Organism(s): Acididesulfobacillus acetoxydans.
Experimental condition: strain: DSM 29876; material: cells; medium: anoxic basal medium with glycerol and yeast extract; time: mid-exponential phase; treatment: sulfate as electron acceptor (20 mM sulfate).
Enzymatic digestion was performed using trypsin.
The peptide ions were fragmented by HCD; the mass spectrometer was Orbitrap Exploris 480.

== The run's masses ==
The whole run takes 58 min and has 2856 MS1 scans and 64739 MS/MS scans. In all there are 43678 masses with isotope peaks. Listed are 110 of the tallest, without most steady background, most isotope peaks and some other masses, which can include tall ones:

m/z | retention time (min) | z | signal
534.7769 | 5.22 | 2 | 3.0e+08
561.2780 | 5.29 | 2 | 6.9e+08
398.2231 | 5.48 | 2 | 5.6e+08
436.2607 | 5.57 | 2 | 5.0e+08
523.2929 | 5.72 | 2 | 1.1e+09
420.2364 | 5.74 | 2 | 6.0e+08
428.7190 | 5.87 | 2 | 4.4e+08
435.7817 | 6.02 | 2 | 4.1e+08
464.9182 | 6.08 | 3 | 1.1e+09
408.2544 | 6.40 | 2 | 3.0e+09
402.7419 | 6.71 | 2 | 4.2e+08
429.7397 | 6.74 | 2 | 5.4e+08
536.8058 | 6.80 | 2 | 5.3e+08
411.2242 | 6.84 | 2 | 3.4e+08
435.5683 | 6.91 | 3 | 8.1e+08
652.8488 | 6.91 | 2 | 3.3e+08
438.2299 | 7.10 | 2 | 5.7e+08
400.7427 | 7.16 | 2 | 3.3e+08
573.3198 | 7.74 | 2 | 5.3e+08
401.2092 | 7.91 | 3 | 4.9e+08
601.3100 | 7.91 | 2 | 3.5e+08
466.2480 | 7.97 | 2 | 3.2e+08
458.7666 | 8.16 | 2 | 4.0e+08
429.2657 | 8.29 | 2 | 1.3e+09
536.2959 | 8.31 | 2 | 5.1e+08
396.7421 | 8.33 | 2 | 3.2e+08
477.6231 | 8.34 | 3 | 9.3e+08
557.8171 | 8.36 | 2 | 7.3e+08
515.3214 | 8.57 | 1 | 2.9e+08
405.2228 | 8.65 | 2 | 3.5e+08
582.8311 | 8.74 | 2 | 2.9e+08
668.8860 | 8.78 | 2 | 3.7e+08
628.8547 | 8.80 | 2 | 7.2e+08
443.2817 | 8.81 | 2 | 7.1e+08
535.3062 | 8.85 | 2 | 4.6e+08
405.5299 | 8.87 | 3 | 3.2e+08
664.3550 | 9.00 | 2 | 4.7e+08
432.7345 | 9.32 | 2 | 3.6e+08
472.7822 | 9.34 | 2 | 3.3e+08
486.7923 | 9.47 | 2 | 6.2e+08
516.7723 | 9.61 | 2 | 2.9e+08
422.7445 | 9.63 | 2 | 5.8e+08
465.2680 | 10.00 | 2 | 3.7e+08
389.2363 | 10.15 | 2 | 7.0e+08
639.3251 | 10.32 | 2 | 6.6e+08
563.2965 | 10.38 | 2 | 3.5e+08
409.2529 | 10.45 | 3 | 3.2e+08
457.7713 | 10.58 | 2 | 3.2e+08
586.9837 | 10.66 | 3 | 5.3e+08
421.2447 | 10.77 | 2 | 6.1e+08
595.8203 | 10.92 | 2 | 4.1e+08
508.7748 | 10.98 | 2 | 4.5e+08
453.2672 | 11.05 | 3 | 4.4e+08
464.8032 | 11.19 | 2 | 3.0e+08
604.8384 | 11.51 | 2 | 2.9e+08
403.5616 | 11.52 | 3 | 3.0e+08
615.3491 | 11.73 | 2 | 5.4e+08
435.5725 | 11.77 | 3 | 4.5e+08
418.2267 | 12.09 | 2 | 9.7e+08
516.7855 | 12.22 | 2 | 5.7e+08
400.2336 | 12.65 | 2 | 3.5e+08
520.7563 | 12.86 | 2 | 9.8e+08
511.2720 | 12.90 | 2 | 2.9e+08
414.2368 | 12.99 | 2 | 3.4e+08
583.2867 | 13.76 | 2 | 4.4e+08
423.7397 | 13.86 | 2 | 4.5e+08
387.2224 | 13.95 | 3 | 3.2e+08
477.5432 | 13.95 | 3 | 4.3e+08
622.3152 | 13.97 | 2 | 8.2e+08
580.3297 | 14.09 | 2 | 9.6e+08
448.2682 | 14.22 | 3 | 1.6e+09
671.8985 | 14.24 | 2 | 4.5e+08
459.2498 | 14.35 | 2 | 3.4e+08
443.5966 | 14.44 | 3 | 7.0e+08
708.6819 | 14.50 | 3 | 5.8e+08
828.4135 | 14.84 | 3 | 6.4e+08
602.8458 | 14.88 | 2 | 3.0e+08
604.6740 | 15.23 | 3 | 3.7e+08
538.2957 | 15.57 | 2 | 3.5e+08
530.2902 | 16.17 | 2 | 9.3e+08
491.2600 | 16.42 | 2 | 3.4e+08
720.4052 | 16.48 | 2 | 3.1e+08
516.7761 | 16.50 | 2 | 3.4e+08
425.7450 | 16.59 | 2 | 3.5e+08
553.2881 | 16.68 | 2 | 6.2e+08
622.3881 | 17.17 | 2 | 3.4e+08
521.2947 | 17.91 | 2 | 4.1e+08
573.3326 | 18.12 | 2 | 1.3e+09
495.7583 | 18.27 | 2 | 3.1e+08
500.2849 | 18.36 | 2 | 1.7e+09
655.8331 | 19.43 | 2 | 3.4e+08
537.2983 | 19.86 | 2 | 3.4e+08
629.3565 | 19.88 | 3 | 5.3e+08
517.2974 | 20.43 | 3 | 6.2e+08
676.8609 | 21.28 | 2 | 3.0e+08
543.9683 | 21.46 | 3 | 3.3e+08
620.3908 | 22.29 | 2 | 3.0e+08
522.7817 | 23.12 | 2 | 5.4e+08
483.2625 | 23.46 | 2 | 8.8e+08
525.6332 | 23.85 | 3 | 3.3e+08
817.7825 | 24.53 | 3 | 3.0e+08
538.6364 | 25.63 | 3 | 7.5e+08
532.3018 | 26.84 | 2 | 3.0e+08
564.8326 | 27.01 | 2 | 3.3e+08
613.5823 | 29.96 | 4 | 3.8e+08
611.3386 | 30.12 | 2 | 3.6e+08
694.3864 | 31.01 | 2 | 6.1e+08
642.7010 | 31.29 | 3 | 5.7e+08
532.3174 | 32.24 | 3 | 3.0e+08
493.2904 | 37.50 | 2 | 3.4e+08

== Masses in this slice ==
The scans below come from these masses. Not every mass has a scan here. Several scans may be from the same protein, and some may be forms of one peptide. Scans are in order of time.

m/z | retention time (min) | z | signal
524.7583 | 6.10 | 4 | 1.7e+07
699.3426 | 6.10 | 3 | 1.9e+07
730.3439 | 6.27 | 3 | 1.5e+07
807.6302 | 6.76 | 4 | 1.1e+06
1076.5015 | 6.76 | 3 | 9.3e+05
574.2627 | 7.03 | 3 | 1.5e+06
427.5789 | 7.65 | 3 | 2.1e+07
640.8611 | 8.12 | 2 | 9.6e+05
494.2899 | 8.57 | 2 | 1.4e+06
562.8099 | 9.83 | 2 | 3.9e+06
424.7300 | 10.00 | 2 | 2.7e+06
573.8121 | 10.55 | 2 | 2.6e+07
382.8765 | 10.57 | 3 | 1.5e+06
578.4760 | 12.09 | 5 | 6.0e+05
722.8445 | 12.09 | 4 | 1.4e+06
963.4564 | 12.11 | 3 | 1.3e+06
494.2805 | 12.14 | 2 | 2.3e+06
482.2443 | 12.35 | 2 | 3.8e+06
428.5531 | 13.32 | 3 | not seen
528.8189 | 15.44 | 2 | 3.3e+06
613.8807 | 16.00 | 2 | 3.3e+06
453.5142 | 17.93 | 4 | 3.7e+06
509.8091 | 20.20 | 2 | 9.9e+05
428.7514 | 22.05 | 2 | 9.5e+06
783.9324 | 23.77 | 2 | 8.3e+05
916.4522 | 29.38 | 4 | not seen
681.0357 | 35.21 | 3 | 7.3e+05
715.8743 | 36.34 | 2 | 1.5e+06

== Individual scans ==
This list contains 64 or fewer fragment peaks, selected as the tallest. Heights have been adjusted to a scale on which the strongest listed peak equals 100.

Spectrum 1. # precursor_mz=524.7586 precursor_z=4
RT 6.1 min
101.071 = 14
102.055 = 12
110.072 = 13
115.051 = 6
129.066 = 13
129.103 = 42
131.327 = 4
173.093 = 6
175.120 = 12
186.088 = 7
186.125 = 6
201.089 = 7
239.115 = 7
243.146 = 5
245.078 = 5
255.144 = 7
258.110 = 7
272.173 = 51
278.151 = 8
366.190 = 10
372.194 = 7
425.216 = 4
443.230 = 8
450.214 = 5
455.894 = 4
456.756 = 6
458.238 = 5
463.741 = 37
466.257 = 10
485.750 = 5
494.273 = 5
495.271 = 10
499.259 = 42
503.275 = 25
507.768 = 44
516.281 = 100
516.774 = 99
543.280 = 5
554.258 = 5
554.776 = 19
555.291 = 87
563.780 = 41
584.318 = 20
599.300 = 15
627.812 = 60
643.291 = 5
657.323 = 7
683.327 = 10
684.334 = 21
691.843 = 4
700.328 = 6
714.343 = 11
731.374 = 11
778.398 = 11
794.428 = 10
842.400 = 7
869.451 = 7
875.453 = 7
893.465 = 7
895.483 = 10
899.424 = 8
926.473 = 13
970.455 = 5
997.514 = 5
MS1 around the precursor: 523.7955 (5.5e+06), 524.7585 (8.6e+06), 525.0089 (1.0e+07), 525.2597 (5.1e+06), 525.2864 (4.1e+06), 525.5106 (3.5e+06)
Peptide matches:
* VKDEAGGGQGAEAGGKEPGEPR 0.98
From: Protein GrpE (grpE, A0A8S0VVF0)
Ions assigned:
  101.071 immonium Q
  102.055 immonium E
  115.051 GG internal
  129.066 AG internal
  173.093 EA-CO internal
  175.120 y1
  186.088 GQ internal
  186.125 GK internal
  201.089 EA internal
  243.146 GGK internal
  245.078 DE internal
  255.144 y2-NH3
  258.110 EAG internal
  272.173 y2
  278.151 y5^2+
  450.214 b10^2+
  458.238 y4
  463.741 y9^2+
  499.259 y10^2+
  543.280 b5
  554.776 y11-H2O^2+
  555.291 y5
  563.780 y11^2+
  599.300 y12^2+
  627.812 y13^2+
  657.323 b7
  683.327 y14-NH3^2+
  684.334 y6
  691.843 y14^2+
  714.343 b8
  842.400 b9
  869.451 y8
  899.424 b10
  926.473 y9
  970.455 b11
  997.514 y10

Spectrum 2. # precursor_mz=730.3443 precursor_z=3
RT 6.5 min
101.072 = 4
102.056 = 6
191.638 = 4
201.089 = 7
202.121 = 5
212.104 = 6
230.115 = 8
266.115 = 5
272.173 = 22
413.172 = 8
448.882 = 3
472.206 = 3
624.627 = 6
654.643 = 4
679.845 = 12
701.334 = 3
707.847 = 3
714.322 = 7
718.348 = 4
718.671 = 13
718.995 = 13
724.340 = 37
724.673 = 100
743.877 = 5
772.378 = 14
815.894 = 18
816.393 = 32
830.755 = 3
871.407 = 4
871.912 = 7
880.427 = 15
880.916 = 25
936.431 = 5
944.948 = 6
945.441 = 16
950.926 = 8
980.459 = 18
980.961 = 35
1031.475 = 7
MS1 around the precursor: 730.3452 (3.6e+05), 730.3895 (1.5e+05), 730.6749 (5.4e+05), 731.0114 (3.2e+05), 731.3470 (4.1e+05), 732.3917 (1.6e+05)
Peptide matches:
* QTAEESGESGRVKEENGEPR 0.90
From: Protein GrpE (grpE, A0A8S0VVF0)
Ions assigned:
  101.072 a1
  102.056 immonium E
  201.089 AE internal
  202.121 a2
  212.104 b2-H2O
  230.115 b2
  272.173 y2
  413.172 b4-NH3
  701.334 y6
  724.340 prec-H2O^3+
  724.673 prec-NH3^3+
  743.877 y13^2+
  772.378 y14^2+
  815.894 y15^2+
  816.393 y15^2+ 13C
  871.407 y16-H2O^2+
  871.912 y16-NH3^2+
  880.427 y16^2+
  936.431 y17-NH3^2+
  944.948 y17^2+
  950.926 b18-NH3^2+
  980.459 y18^2+
  980.961 y18^2+ 13C

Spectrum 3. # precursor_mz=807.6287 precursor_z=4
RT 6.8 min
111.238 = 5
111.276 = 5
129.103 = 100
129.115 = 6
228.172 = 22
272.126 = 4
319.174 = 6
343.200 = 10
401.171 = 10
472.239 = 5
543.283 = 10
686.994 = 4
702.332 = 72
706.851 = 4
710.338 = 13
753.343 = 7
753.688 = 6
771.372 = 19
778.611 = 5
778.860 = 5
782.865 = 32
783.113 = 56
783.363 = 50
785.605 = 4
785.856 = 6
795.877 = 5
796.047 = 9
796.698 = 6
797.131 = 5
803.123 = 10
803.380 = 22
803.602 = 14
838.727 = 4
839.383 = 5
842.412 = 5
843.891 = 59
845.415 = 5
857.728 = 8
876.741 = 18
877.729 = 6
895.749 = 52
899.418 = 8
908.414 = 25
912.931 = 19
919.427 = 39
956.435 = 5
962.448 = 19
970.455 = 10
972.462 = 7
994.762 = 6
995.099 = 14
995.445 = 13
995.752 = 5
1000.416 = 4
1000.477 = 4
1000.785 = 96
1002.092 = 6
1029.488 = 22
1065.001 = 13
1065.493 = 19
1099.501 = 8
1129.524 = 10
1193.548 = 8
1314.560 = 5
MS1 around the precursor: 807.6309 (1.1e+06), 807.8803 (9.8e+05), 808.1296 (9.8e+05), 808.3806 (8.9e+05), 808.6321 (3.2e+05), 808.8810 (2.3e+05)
Compared with scan 1, the neutral mass is about 1131.48 Da heavier. The peaks in common include that scan's b5, b9, b10 and b11. Moved by the same mass, divided by the ion's charge: scan 1's y5^2+ to 843.891 (y16^2+ here), y9^2+ to 1029.488 (y20^2+ here), y10^2+ to 1065.001 (y21^2+ here), y11^2+ to 1129.524 (y22^2+ here), y13^2+ to 1193.548 (y24^2+ here).
Peptide matches:
* VKDEAGGGQGAEAGGKEPGEPRQTAEESGESGR 0.99
From: Protein GrpE (grpE, A0A8S0VVF0)
Ions assigned:
  129.115 immonium R
  228.172 b2
  272.126 AEA internal
  319.174 y3
  343.200 b3
  472.239 b4
  543.283 b5
  702.332 y13^2+
  706.851 b16^2+
  710.338 y21^3+
  753.343 y22^3+
  771.372 b17^2+
  782.865 y32^4+
  783.113 y32^4+ 13C
  783.363 y32^4+ 13C2
  796.047 y24^3+
  803.123 prec-H2O^4+
  803.380 prec-NH3^4+
  838.727 y25^3+
  839.383 b19-H2O^2+
  842.412 b9
  843.891 y16^2+
  857.728 y26^3+
  876.741 y27^3+
  895.749 y28^3+
  899.418 b10
  908.414 y17^2+
  912.931 b20^2+
  919.427 y29^3+
  962.448 y30^3+
  970.455 b11
  972.462 y18^2+
  1000.785 y31^3+
  1029.488 y20^2+
  1065.001 y21^2+
  1099.501 b12
  1129.524 y22^2+
  1193.548 y24^2+

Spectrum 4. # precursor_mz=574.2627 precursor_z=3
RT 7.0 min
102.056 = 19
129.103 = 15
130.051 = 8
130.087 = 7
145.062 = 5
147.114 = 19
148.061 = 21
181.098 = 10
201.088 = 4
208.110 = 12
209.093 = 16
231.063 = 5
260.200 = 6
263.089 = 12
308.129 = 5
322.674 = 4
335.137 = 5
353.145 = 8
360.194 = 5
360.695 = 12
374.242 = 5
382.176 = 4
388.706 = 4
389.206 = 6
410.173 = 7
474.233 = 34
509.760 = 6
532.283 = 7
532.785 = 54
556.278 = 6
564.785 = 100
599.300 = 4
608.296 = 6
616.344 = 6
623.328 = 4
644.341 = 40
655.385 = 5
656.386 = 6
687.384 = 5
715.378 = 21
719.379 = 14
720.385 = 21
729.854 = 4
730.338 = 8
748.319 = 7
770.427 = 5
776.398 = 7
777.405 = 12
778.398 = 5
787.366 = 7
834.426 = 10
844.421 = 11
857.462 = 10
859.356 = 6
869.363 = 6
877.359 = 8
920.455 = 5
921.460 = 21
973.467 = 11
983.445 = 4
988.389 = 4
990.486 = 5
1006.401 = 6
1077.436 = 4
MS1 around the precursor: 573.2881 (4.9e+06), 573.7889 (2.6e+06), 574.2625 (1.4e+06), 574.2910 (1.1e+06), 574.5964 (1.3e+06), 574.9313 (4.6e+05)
Peptide matches:
* RTTDVAAEEKNGADDE 0.99
From: GCN5-related N-acetyltransferase = DSM 18033 (DEACI_0344, A0A8S0W9B5)
Ions assigned:
  102.056 immonium E
  130.051 y1-H2O
  148.061 y1
  263.089 y2
  322.674 b6^2+
  474.233 b4
  556.278 b5-NH3
  599.300 b11-H2O^2+
  616.344 a6
  644.341 b6
  687.384 a7
  715.378 b7
  729.854 b14^2+
  748.319 y7
  787.366 b15^2+
  844.421 b8
  859.356 y8-H2O
  877.359 y8
  973.467 b9
  988.389 y9-H2O
  1006.401 y9
  1077.436 y10
Likely co-fragmented peptide: QPSGGPTM(ox)NIK, 2+, precursor 573.29. Ions: y1 147.114, y2 260.200, y3 374.242, y6 719.379, y7 776.398, y9 920.455

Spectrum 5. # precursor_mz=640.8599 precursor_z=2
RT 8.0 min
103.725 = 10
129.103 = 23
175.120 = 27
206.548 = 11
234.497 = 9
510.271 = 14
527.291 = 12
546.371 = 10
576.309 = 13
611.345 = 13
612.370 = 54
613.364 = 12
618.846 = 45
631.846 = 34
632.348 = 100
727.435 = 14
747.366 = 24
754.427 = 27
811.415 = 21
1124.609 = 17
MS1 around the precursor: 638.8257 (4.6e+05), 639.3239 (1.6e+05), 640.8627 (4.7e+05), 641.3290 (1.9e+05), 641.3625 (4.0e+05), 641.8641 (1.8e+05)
Peptide matches:
* RQTPASLPPASR 0.90
From: Prokaryotic signal transducing protein (DEACI_2494, A0A8S0Y397)
Ions assigned:
  175.120 y1
  510.271 y5-NH3
  527.291 y5
  631.846 prec-H2O^2+
  632.348 prec-NH3^2+
  754.427 b7
  1124.609 y11

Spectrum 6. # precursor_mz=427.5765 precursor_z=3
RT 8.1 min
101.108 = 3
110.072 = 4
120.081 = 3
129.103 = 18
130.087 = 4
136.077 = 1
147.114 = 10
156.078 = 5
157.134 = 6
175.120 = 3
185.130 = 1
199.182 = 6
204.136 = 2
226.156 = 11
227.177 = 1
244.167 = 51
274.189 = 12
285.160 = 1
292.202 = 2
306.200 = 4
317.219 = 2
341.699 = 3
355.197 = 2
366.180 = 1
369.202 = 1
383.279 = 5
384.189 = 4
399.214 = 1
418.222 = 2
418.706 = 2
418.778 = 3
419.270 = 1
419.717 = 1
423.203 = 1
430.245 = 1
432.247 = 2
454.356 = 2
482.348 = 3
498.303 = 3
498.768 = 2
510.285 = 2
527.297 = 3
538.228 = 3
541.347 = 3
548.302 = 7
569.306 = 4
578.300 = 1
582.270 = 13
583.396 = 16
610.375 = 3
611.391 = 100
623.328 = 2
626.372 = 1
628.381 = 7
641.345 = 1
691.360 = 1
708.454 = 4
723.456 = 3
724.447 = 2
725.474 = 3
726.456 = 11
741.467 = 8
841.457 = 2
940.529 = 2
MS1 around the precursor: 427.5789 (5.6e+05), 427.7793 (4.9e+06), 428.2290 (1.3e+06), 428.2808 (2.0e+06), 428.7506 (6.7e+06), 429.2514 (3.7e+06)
Peptide matches:
* RQTPASLPPASR 0.80
* another sequence or form 0.20
From: Prokaryotic signal transducing protein (DEACI_2494, A0A8S0Y397), if the peptide is right
Ions assigned:
  175.120 y1
  355.197 y7-H2O^2+
  369.202 b7-NH3^2+
  430.245 y4
  498.768 y10^2+
  510.285 b10^2+
  527.297 y5
  623.328 b6-H2O
  641.345 b6

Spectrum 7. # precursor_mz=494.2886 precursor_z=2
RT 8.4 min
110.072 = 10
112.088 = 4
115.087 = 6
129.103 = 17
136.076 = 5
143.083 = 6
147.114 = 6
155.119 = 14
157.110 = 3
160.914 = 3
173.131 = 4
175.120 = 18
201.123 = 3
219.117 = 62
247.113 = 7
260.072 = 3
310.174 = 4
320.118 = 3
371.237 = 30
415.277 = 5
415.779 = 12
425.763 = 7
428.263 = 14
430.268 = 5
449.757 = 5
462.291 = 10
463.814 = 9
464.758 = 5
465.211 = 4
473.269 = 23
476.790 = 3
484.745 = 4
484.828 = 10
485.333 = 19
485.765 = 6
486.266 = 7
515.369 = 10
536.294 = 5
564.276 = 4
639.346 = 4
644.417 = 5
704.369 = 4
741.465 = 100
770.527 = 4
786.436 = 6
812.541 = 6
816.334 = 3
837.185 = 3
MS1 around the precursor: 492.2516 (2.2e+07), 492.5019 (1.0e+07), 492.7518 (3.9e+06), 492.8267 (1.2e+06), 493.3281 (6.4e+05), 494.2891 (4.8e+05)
Peptide matches:
* M(ox)VPEKVLR 0.95
From: 2Fe-2S ferredoxin-type iron-sulfur binding domain protein (DEACI_0299, A0A8S0Y0B7)
Ions assigned:
  112.088 immonium R-NH3
  157.110 y1-H2O
  175.120 y1
  219.117 a2
  247.113 b2
  371.237 y6^2+
  462.291 prec-CH4SO^2+
  515.369 y4
  644.417 y5
  741.465 y6

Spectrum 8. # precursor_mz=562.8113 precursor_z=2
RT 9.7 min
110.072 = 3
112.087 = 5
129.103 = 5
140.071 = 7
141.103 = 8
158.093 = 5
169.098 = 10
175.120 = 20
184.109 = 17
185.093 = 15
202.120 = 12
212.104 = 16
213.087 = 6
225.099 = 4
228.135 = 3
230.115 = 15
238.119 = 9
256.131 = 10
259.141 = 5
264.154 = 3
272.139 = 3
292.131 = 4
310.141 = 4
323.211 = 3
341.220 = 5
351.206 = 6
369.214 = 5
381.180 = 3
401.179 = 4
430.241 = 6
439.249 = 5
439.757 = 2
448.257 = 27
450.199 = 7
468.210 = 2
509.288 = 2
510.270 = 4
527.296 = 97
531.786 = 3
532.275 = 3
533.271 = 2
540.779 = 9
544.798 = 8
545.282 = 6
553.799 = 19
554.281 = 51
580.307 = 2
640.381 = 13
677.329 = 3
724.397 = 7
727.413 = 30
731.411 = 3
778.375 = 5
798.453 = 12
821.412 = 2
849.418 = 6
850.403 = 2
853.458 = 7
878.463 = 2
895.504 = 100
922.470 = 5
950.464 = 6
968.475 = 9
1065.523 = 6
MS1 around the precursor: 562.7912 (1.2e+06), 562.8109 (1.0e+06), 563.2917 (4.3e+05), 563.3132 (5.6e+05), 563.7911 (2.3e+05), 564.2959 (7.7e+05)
Peptide matches:
* QTPASLPPASR 0.99
From: Prokaryotic signal transducing protein (DEACI_2494, A0A8S0Y397)
Ions assigned:
  112.087 immonium R-NH3
  141.103 PA-CO internal
  158.093 y1-NH3
  169.098 PA internal
  175.120 y1
  202.120 a2
  212.104 b2-H2O
  213.087 b2-NH3
  230.115 b2
  238.119 PAS-H2O internal
  256.131 PAS internal
  264.154 y5^2+
  310.141 b3-NH3
  369.214 PASL internal
  381.180 b4-NH3
  430.241 y4
  439.249 y9-H2O^2+
  448.257 y9^2+
  468.210 b5-NH3
  509.288 y5-H2O
  510.270 y5-NH3
  527.296 y5
  553.799 prec-H2O^2+
  580.307 b6-H2O
  640.381 y6
  727.413 y7
  798.453 y8
  895.504 y9
Likely co-fragmented peptide: RDEYLTATR, 2+, precursor 562.79. Ions: b2 272.139, b3 401.179, b5 677.329, b6 778.375, b7 849.418, b8 950.464, y8 968.475

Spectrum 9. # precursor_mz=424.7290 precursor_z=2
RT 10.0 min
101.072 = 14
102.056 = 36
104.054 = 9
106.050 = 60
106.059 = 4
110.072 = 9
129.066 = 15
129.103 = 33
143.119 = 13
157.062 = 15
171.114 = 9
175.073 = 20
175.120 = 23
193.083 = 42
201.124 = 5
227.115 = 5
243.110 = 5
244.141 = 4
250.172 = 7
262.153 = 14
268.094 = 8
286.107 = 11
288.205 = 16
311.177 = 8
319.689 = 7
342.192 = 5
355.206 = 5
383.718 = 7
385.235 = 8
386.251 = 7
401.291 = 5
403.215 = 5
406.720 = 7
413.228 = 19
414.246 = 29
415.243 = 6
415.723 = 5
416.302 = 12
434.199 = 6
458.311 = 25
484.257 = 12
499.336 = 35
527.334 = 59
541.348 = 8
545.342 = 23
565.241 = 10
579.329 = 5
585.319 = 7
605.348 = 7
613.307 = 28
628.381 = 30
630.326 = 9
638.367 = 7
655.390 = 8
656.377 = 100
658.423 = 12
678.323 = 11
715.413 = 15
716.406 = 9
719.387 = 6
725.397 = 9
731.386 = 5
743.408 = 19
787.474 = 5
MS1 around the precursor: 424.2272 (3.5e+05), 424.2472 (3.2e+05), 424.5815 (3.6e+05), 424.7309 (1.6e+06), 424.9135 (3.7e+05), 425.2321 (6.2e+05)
Peptide matches:
* SRGLIESS 0.99
From: UDP-N-acetylglucosamine 2-epimerase (non-hydrolyzing) (DEACI_0363, A0A8S0XAE5)
Ions assigned:
  102.056 immonium E
  106.050 y1
  175.073 y2-H2O
  193.083 y2
  227.115 b2-NH3
  244.141 b2
  319.689 b6-H2O^2+
  386.251 a4
  414.246 b4
  415.723 prec-H2O^2+
  499.336 a5
  527.334 b5
  628.381 a6
  638.367 b6-H2O
  656.377 b6
  715.413 a7
  725.397 b7-H2O
  743.408 b7
Likely co-fragmented peptide: GANM(ox)GILR, 2+, precursor 424.23. Ions: b2 129.066, y1 175.120, b3 243.110, y2 288.205, y3 401.291, y4 458.311, y5 605.348, y6 719.387

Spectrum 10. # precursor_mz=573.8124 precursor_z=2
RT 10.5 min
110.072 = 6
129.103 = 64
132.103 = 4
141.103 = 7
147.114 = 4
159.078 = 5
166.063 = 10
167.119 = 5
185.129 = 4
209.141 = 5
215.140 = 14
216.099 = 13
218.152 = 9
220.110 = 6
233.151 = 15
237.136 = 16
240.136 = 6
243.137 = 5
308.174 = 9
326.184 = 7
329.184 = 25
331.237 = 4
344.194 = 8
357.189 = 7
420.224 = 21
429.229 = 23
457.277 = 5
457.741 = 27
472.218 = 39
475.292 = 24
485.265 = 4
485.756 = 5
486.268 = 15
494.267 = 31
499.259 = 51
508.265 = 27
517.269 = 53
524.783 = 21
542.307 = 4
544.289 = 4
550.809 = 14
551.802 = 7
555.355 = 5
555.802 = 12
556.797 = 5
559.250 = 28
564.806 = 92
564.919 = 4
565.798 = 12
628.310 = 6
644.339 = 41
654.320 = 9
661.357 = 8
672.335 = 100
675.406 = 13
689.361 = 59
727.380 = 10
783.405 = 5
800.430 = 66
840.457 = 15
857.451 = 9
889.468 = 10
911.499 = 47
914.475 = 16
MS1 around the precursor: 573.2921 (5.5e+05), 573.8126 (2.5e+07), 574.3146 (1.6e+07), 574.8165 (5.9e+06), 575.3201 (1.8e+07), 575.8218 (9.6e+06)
Peptide matches:
* RAEDSLKGGTL 0.99
From: Small acid-soluble spore protein, alpha/beta-type, conserved site (DEACI_1939, A0A8S0Y2W3)
Ions assigned:
  132.103 y1
  159.078 GT internal
  215.140 y2-H2O
  216.099 GGT internal
  233.151 y2
  329.184 y4-H2O
  344.194 KGGT internal
  357.189 b3
  420.224 b8-H2O^2+
  429.229 b8^2+
  457.277 y5-H2O
  457.741 b9^2+
  472.218 b4
  475.292 y5
  499.259 b10-H2O^2+
  508.265 b10^2+
  559.250 b5
  564.806 prec-H2O^2+
  644.339 a6
  654.320 b6-H2O
  672.335 b6
  675.406 y7
  783.405 b7-NH3
  800.430 b7
  857.451 b8
  914.475 b9

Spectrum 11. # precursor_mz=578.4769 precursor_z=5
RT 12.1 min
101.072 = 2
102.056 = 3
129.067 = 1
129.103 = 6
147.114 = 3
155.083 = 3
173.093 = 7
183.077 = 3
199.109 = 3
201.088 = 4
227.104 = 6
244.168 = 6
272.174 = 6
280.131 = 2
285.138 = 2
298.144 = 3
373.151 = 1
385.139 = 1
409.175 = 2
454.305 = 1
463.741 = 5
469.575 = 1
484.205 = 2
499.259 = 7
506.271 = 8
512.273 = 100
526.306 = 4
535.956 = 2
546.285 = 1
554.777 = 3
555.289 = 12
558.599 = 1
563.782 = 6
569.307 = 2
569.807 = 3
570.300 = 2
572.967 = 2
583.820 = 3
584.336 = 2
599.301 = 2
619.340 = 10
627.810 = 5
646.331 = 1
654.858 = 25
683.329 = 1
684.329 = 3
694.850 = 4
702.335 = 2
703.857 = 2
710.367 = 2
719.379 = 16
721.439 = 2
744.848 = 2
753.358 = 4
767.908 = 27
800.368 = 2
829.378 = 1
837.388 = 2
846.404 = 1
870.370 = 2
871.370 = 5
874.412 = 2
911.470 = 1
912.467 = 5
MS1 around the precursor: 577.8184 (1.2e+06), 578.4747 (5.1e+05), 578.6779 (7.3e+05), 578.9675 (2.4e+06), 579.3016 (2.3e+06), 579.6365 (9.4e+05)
Relative to scan 1, the neutral mass is about 792.34 Da heavier. Recurring here: scan 1's y2, y5, y6, y9^2+, y10^2+, y11^2+, y12^2+ and y13^2+.
Peptide matches:
* ETGDFSRVKDEAGGGQGAEAGGKEPGEPR 0.90
From: Protein GrpE (grpE, A0A8S0VVF0)
Ions assigned:
  101.072 immonium Q
  102.056 a1
  272.174 y2
  385.139 b4-H2O
  463.741 y9^2+
  499.259 y10^2+
  554.777 y11-H2O^2+
  555.289 y5
  563.782 y11^2+
  599.301 y12^2+
  627.810 y13^2+
  683.329 y14-NH3^2+
  684.329 y6
  744.848 b15-H2O^2+
  837.388 b17-H2O^2+
  874.412 b8-H2O

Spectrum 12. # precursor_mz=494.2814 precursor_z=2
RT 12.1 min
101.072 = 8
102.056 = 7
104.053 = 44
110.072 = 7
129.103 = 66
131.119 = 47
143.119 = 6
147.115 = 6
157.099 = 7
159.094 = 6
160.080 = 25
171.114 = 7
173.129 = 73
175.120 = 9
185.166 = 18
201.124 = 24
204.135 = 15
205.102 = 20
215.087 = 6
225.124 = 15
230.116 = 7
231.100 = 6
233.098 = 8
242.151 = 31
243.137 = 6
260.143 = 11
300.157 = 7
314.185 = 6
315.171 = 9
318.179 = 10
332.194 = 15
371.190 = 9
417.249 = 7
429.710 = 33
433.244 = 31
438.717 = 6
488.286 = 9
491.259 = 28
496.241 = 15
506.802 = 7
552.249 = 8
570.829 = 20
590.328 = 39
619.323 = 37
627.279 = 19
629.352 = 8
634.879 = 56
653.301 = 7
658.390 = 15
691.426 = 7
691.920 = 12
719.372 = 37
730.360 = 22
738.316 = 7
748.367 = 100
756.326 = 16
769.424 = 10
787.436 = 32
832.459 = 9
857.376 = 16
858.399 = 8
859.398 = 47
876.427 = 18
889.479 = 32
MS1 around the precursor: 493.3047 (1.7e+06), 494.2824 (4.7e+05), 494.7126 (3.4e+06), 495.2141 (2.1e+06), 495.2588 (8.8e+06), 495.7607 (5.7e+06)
Peptide matches:
* TVEGLAVNGK 0.99
From: 2Fe-2S ferredoxin-type iron-sulfur binding domain protein (DEACI_0299, A0A8S0Y0B7)
Ions assigned:
  102.056 immonium E
  129.103 y1-H2O
  147.115 y1
  173.129 a2
  201.124 b2
  204.135 y2
  318.179 y3
  417.249 y4
  488.286 y5
  658.390 y7
  769.424 y8-H2O
  787.436 y8
Likely co-fragmented peptide: VGLEVSQTR, 2+, precursor 494.78. Ions: b2 157.099, y1 175.120, y4 491.259, y5 590.328, y6 719.372, y7 832.459, y8 889.479

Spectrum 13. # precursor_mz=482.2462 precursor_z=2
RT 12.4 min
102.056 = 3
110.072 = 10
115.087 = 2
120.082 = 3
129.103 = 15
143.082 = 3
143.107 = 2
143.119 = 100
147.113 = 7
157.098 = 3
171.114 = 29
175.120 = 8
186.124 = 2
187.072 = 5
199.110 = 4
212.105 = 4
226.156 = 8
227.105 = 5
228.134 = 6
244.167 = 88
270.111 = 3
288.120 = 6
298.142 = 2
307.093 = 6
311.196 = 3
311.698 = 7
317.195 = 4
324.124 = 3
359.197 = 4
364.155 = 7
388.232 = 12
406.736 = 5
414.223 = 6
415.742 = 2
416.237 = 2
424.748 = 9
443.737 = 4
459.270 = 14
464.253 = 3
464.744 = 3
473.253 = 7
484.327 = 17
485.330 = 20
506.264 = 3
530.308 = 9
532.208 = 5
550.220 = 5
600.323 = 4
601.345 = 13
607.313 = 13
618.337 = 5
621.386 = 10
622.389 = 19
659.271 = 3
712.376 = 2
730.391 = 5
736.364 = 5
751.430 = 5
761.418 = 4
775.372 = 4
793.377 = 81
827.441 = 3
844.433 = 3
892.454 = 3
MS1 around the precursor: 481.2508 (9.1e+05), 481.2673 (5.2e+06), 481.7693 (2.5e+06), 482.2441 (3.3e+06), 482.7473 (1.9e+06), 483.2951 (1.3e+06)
Peptide matches:
* AVGETFDPK 0.99
From: Protein GrpE (grpE, A0A8S0VVF0)
Ions assigned:
  102.056 immonium E
  120.082 immonium F
  129.103 y1-H2O
  143.119 a2
  147.113 y1
  157.098 VG internal
  171.114 b2
  187.072 GE internal
  226.156 y2-H2O
  228.134 b3
  244.167 y2
  270.111 GET-H2O internal
  288.120 GET internal
  359.197 y3
  364.155 TFD internal
  506.264 y4
  607.313 y5
  775.372 y7-H2O
  793.377 y7
  892.454 y8
Likely co-fragmented peptide: GKMVTTPEAAAAAAR, 3+, precursor 482.26. Ions: y1 175.120, b2 186.124, y3 317.195, y4 388.232, b4 416.237, y5 459.270, y6 530.308, y7 601.345, y8 730.391, y9 827.441, b8 844.433

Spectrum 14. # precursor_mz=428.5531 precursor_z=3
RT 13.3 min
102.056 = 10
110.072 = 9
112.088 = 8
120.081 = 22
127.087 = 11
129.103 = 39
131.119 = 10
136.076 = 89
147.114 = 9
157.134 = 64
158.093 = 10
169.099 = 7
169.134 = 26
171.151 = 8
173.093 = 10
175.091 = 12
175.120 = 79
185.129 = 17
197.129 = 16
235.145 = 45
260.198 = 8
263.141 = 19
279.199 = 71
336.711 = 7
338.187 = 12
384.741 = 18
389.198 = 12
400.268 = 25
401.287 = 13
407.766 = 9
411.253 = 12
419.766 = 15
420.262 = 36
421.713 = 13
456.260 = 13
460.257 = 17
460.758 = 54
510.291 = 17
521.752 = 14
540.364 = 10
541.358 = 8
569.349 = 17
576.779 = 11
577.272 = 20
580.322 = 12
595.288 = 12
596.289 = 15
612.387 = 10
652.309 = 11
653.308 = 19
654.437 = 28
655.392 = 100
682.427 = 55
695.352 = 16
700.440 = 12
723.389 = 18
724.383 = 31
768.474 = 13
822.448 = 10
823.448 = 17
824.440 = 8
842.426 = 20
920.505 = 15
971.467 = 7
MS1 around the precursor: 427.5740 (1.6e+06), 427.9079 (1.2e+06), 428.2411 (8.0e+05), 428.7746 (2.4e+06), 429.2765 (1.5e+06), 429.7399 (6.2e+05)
Peptide matches:
* LQAEFDNYRK 0.99
From: Protein GrpE (grpE, A0A8S0VVF0)
Ions assigned:
  102.056 immonium E
  112.088 immonium R-NH3
  120.081 immonium F
  129.103 y1-H2O
  136.076 immonium Y
  147.114 y1
  421.713 y6^2+
  521.752 y8^2+
  576.779 y9-H2O^2+
  577.272 y9-NH3^2+
  580.322 y4
  695.352 y5
  842.426 y6
  971.467 y7

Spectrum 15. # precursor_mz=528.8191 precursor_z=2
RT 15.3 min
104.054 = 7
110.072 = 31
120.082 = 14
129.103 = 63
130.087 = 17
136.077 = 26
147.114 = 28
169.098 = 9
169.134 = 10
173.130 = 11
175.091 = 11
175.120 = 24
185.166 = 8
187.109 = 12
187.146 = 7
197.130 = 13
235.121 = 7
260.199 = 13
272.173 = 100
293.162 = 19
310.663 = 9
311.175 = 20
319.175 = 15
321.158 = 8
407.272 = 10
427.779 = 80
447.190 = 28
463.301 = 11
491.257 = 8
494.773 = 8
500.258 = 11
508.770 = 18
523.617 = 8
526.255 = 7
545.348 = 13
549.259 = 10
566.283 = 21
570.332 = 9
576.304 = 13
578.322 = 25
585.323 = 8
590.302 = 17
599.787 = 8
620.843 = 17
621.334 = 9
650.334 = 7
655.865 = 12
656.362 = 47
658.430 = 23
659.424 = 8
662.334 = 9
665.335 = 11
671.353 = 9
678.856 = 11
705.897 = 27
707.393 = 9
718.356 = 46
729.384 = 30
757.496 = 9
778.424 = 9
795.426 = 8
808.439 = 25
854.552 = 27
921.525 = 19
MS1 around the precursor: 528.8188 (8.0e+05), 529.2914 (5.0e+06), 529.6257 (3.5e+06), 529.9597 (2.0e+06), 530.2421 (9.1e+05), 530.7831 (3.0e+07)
Peptide matches:
* MAPVIKELR 0.99
From: UDP-N-acetylglucosamine 2-epimerase (non-hydrolyzing) (DEACI_0363, A0A8S0XAE5)
Ions assigned:
  104.054 immonium M
  175.091 a2
  175.120 y1
  427.779 y7^2+
  463.301 y8^2+
  545.348 y4
  658.430 y5
  757.496 y6
  854.552 y7
Likely co-fragmented peptide: KTSNPHITHYFIK, 3+, precursor 529.29. Ions: y1 147.114, y2 260.199, y4 570.332, y5 707.393, b7 778.424, y6 808.439, y7 921.525

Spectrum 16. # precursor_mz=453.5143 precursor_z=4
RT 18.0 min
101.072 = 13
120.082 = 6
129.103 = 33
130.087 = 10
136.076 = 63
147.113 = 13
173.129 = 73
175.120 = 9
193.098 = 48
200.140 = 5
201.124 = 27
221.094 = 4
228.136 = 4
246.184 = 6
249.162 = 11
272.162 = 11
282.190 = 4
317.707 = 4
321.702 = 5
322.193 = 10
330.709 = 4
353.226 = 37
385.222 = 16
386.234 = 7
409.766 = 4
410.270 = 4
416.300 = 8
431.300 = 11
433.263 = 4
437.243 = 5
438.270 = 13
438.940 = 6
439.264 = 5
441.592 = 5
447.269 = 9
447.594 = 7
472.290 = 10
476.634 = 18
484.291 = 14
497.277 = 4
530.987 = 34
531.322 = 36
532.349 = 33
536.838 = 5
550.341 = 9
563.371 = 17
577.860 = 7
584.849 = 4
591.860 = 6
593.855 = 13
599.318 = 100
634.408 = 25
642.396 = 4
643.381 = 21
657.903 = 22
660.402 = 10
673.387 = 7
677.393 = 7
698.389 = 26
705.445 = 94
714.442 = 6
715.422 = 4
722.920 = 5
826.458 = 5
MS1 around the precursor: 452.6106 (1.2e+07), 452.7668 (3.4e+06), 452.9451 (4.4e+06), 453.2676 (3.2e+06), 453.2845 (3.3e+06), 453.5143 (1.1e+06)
Peptide matches:
* GYYLKDKVLRPTMVK 0.99
From: Protein GrpE (grpE, A0A8S0VVF0)
Ions assigned:
  129.103 y1-H2O
  130.087 y1-NH3
  136.076 immonium Y
  147.113 y1
  193.098 a2
  221.094 b2
  246.184 y2
  438.940 y11^3+
  472.290 y8^2+
  476.634 y12^3+
  530.987 y13^3+
  531.322 y13^3+ 13C
  584.849 y10-H2O^2+
  593.855 y10^2+
  657.903 y11^2+
  705.445 y12-H2O^2+
  714.442 y12^2+
Likely co-fragmented peptide: RIDVDVQTGKVK, 3+, precursor 453.27. Ions: b3 385.222, y4 431.300, b4 484.291, y5 532.349, b5 599.318, b6 698.389

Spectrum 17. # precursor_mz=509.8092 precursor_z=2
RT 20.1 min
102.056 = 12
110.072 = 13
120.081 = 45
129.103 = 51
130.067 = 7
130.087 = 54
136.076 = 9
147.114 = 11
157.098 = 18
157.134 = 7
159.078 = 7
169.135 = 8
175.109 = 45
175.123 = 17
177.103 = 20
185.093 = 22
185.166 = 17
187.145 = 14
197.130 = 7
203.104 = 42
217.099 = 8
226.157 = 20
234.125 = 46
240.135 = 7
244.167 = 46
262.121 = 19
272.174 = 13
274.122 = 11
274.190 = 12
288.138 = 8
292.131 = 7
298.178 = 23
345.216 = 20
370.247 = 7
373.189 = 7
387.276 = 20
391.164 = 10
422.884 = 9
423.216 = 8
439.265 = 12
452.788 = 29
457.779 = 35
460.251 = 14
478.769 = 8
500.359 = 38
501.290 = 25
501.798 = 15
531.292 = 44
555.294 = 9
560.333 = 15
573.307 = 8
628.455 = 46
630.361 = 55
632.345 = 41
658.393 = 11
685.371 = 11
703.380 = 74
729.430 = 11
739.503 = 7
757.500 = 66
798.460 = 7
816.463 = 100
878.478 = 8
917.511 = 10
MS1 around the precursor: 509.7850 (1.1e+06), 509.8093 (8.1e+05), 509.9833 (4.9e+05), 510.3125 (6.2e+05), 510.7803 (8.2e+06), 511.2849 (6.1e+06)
Peptide matches:
* NFEKLVLR 0.99
From: Predicted metal-binding protein (DEACI_0861, A0A8S0W6X1)
Ions assigned:
  102.056 immonium E
  120.081 immonium F
  234.125 a2
  262.121 b2
  370.247 y3-NH3
  387.276 y3
  391.164 b3
  452.788 y7^2+
  500.359 y4
  628.455 y5
  632.345 b5
  757.500 y6
Likely co-fragmented peptide: TTLATWTPK, 2+, precursor 509.78. Ions: y1 147.114, b2 203.104, y2 244.167, y3 345.216, y6 703.380, y7 816.463, y8 917.511

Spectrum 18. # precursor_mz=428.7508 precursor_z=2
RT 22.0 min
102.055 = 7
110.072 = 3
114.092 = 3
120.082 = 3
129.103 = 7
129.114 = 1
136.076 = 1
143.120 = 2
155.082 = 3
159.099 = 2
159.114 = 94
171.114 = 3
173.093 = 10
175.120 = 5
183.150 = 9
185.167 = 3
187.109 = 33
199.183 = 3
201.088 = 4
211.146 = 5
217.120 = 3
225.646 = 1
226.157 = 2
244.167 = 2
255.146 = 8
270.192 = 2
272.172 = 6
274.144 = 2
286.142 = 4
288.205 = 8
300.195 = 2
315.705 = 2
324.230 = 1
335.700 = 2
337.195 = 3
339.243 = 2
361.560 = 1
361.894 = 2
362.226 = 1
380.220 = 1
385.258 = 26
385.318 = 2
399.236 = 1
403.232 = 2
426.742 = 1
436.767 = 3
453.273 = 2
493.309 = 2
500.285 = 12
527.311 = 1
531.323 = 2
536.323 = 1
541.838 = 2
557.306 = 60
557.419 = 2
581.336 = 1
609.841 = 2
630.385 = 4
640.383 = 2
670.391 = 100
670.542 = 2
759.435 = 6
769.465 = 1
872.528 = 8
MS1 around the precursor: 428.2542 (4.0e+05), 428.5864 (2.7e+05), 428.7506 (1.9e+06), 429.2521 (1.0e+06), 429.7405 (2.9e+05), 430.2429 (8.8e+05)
Peptide matches:
* SVLGDLPR 0.99
From: UDP-N-acetylglucosamine 2-epimerase (non-hydrolyzing) (DEACI_0363, A0A8S0XAE5)
Ions assigned:
  129.114 immonium R
  143.120 LG-CO internal
  159.114 a2
  171.114 LG internal
  175.120 y1
  183.150 LP-CO internal
  187.109 b2
  211.146 LP internal
  255.146 y2-NH3
  272.172 y2
  286.142 LGD internal
  300.195 b3
  335.700 y6^2+
  385.258 y3
  500.285 y4
  557.306 y5
  670.391 y6
  769.465 y7

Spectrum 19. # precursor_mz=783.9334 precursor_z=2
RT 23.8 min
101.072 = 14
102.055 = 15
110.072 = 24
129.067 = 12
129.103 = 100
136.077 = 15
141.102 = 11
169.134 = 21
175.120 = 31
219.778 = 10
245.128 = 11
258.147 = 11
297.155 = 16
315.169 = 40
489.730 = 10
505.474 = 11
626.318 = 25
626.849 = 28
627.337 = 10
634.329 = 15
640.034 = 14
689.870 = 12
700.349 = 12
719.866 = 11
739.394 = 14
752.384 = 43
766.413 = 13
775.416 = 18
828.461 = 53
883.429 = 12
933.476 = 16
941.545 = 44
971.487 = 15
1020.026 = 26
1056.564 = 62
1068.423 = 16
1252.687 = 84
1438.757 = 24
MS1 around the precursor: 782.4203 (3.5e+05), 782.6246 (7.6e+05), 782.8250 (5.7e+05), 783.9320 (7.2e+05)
Peptide matches:
* KGEPVDIT(-h2o)TDGLLAR 0.15
* KGEPVDITT(-h2o)DGLLAR 0.15
* KGEPVDITTD(-h2o)GLLAR 0.10
* another sequence or form 0.60
Localization is not certain.
From: Peptide deformylase (def, A0A8S0WHK3), if the peptide is right
Ions assigned for the first candidate:
  102.055 immonium E
  175.120 y1
  297.155 b3-H2O
  315.169 b3
  626.318 b6
  626.849 y12^2+
  627.337 y6-NH3
  739.394 b7
  775.416 prec-NH3^2+
  828.461 y8
  941.545 y9
  1056.564 y10
  1252.687 y12
  1438.757 y14

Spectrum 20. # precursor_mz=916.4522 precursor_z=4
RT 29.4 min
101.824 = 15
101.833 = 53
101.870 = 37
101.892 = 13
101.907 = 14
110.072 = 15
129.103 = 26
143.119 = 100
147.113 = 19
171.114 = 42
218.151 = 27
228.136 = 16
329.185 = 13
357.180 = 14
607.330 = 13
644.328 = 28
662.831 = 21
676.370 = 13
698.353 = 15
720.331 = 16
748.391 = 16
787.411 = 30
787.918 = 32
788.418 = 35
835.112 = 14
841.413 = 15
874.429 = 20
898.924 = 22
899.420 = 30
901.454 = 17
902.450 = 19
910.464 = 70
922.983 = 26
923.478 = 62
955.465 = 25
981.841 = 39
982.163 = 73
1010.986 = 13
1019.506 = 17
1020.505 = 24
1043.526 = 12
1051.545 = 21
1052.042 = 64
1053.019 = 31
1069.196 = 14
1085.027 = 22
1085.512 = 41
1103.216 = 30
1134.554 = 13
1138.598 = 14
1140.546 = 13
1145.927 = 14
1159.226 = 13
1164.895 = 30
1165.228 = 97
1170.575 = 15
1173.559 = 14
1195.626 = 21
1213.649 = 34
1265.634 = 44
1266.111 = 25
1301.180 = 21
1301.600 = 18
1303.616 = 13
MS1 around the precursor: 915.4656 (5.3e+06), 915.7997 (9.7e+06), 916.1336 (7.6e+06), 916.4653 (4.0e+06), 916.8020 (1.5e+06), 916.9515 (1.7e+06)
Compared with scan 13, this peptide measures about 2699.30 Da heavier. Recurring here: that scan's b2, b3 and y1.
Peptide matches:
* AVGETFDPKLHEAVMQIDSEDHPGNTVVEELQK 0.90
From: Protein GrpE (grpE, A0A8S0VVF0)
Ions assigned:
  110.072 immonium H
  129.103 y1-H2O
  143.119 a2
  147.113 y1
  171.114 b2
  228.136 b3
  329.185 a4
  357.180 b4
  607.330 y11^2+
  662.831 b12^2+
  698.353 b13^2+
  720.331 b7
  841.413 y15^2+
  898.924 y16^2+
  899.420 y16^2+ 13C
  955.465 y17^2+
  981.841 y26^3+
  1010.986 y18-NH3^2+
  1019.506 y18^2+
  1069.196 y28^3+
  1085.027 y19^2+
  1134.554 y20^2+
  1164.895 y31^3+
  1165.228 y31^3+ 13C
  1195.626 b11
  1213.649 y11

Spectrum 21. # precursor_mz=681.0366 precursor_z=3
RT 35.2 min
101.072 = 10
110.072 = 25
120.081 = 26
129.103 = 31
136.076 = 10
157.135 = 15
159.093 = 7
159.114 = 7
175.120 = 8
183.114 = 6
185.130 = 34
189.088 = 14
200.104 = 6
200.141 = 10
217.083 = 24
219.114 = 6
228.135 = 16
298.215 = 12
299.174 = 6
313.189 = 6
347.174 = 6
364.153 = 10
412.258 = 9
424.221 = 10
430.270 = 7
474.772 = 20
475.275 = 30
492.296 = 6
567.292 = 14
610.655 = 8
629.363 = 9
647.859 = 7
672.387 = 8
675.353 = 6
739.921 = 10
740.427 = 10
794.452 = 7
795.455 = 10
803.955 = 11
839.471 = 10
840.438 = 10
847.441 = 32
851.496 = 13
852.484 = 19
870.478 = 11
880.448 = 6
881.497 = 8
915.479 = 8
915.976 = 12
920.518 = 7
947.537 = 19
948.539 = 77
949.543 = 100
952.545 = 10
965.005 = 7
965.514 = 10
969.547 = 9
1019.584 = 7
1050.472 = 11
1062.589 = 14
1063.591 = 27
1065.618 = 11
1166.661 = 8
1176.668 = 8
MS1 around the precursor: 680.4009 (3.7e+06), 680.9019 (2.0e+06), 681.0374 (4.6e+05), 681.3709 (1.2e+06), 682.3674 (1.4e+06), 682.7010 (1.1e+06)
Peptide matches:
* SEFAQLAQFVYKGAAPSVK 0.99
From: Cobalamin (Vitamin B12)-binding domain protein (DEACI_1616, A0A8S0Y0S6)
Ions assigned:
  101.072 immonium Q
  120.081 immonium F
  129.103 y1-H2O
  136.076 immonium Y
  189.088 a2
  200.104 GAA internal
  217.083 b2
  313.189 AQL internal
  347.174 FAQ internal
  364.153 b3
  412.258 y4-H2O
  430.270 y4
  629.363 y7
  647.859 y12^2+
  675.353 prec-NH3^3+
  739.921 y14^2+
  740.427 y8-NH3
  803.955 y15^2+
  839.471 y16^2+
  920.518 y9
  1019.584 y10
  1166.661 y11

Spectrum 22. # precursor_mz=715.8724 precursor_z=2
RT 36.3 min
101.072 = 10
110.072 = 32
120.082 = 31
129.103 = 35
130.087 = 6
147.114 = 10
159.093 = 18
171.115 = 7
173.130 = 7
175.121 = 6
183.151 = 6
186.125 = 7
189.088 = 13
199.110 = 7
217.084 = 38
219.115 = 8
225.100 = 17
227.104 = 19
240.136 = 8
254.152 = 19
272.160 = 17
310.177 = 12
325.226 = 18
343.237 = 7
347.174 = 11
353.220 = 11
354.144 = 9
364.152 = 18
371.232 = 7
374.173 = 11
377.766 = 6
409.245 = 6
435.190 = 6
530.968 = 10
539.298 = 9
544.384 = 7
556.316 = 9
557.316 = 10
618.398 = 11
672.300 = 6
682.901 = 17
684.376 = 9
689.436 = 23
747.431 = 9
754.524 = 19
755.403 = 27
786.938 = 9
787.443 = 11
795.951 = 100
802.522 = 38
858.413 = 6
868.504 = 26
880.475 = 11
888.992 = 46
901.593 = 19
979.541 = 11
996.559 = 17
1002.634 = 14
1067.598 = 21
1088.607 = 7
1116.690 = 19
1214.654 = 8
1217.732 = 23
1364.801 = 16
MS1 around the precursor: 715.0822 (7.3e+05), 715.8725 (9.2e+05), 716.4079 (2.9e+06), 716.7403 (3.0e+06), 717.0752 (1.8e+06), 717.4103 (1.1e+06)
Against scan 21, the neutral mass is about 610.36 Da lighter. The peaks in common include scan 21's b2 and b3. Moved by the same mass: that scan's y11 to 556.316 (y4 here).
Peptide matches:
* SEFAQLAQFVYK 0.99
From: Cobalamin (Vitamin B12)-binding domain protein (DEACI_1616, A0A8S0Y0S6)
Ions assigned:
  101.072 immonium Q
  120.082 immonium F
  129.103 y1-H2O
  130.087 y1-NH3
  147.114 y1
  189.088 a2
  217.084 b2
  310.177 y2
  347.174 FAQ internal
  364.152 b3
  409.245 y3
  435.190 b4
  539.298 y4-NH3
  556.316 y4
  684.376 y5
  755.403 y6
  858.413 b8-NH3
  868.504 y7
  979.541 y8-NH3
  996.559 y8
  1067.598 y9
  1214.654 y10
Likely co-fragmented peptide: LGTVWPEFTNTVLATKLTR, 3+, precursor 716.41. Ions: b2 171.115, y1 175.121, b3 272.160, b4 371.232, y5 618.398, y6 689.436, y7 802.522, y8 901.593, y9 1002.634, y11 1217.732, y12 1364.801

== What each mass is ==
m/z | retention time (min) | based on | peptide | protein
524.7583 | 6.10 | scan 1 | VKDEAGGGQGAEAGGKEPGEPR | grpE
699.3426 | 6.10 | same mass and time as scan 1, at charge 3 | VKDEAGGGQGAEAGGKEPGEPR | grpE
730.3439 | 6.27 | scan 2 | QTAEESGESGRVKEENGEPR | grpE
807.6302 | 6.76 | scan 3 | VKDEAGGGQGAEAGGKEPGEPRQTAEESGESGR | grpE
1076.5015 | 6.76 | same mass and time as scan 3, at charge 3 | VKDEAGGGQGAEAGGKEPGEPRQTAEESGESGR | grpE
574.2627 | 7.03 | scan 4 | RTTDVAAEEKNGADDE | GCN5-related N-acetyltransferase = DSM 18033 (A0A8S0W9B5)
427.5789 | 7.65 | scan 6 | RQTPASLPPASR (uncertain) | Prokaryotic signal transducing protein (A0A8S0Y397), if the peptide is right
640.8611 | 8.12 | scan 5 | RQTPASLPPASR | Prokaryotic signal transducing protein (A0A8S0Y397)
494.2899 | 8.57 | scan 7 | M(ox)VPEKVLR | 2Fe-2S ferredoxin-type iron-sulfur binding domain protein (A0A8S0Y0B7)
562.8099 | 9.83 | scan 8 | QTPASLPPASR | Prokaryotic signal transducing protein (A0A8S0Y397)
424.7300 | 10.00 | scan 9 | SRGLIESS | UDP-N-acetylglucosamine 2-epimerase (non-hydrolyzing) (A0A8S0XAE5)
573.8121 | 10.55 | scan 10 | RAEDSLKGGTL | Small acid-soluble spore protein, alpha/beta-type, conserved site (A0A8S0Y2W3)
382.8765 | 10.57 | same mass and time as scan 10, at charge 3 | RAEDSLKGGTL | Small acid-soluble spore protein, alpha/beta-type, conserved site (A0A8S0Y2W3)
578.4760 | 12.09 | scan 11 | ETGDFSRVKDEAGGGQGAEAGGKEPGEPR | grpE
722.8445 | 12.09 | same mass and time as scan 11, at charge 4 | ETGDFSRVKDEAGGGQGAEAGGKEPGEPR | grpE
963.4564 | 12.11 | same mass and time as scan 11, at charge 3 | ETGDFSRVKDEAGGGQGAEAGGKEPGEPR | grpE
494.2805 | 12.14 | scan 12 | TVEGLAVNGK | 2Fe-2S ferredoxin-type iron-sulfur binding domain protein (A0A8S0Y0B7)
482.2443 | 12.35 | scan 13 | AVGETFDPK | grpE
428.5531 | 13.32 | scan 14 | LQAEFDNYRK | grpE
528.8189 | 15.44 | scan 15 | MAPVIKELR | UDP-N-acetylglucosamine 2-epimerase (non-hydrolyzing) (A0A8S0XAE5)
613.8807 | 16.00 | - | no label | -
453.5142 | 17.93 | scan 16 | GYYLKDKVLRPTMVK | grpE
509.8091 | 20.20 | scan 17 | NFEKLVLR | Predicted metal-binding protein (A0A8S0W6X1)
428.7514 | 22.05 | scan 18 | SVLGDLPR | UDP-N-acetylglucosamine 2-epimerase (non-hydrolyzing) (A0A8S0XAE5)
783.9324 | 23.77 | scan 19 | KGEPVDIT(-h2o)TDGLLAR (only a guess) | def, if the peptide is right
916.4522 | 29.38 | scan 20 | AVGETFDPKLHEAVMQIDSEDHPGNTVVEELQK | grpE
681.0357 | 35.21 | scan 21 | SEFAQLAQFVYKGAAPSVK | Cobalamin (Vitamin B12)-binding domain protein (A0A8S0Y0S6)
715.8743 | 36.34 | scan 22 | SEFAQLAQFVYK | Cobalamin (Vitamin B12)-binding domain protein (A0A8S0Y0S6)

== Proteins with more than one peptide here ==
- Scans 1, 2, 3, 11, 13, 14, 16 and 20: 8 peptides of Protein GrpE (grpE, A0A8S0VVF0). These scans cover residues 32-80, 132-141 and 210-257 of its 260 residues.
- Scans 5 and 8: 2 peptides of Prokaryotic signal transducing protein (DEACI_2494, A0A8S0Y397). These scans cover residues 165-176 of its 209 residues. Scan 6 may belong here too.
- Scans 7 and 12: 2 peptides of 2Fe-2S ferredoxin-type iron-sulfur binding domain protein (DEACI_0299, A0A8S0Y0B7). These scans cover residues 36-43 and 115-124 of its 210 residues.
- Scans 9, 15 and 18: 3 peptides of UDP-N-acetylglucosamine 2-epimerase (non-hydrolyzing) (DEACI_0363, A0A8S0XAE5). These scans cover residues 20-28, 258-265 and 374-381 of its 381 residues.
- Scans 21 and 22: 2 peptides of Cobalamin (Vitamin B12)-binding domain protein (DEACI_1616, A0A8S0Y0S6). These scans cover residues 2-20 of its 210 residues.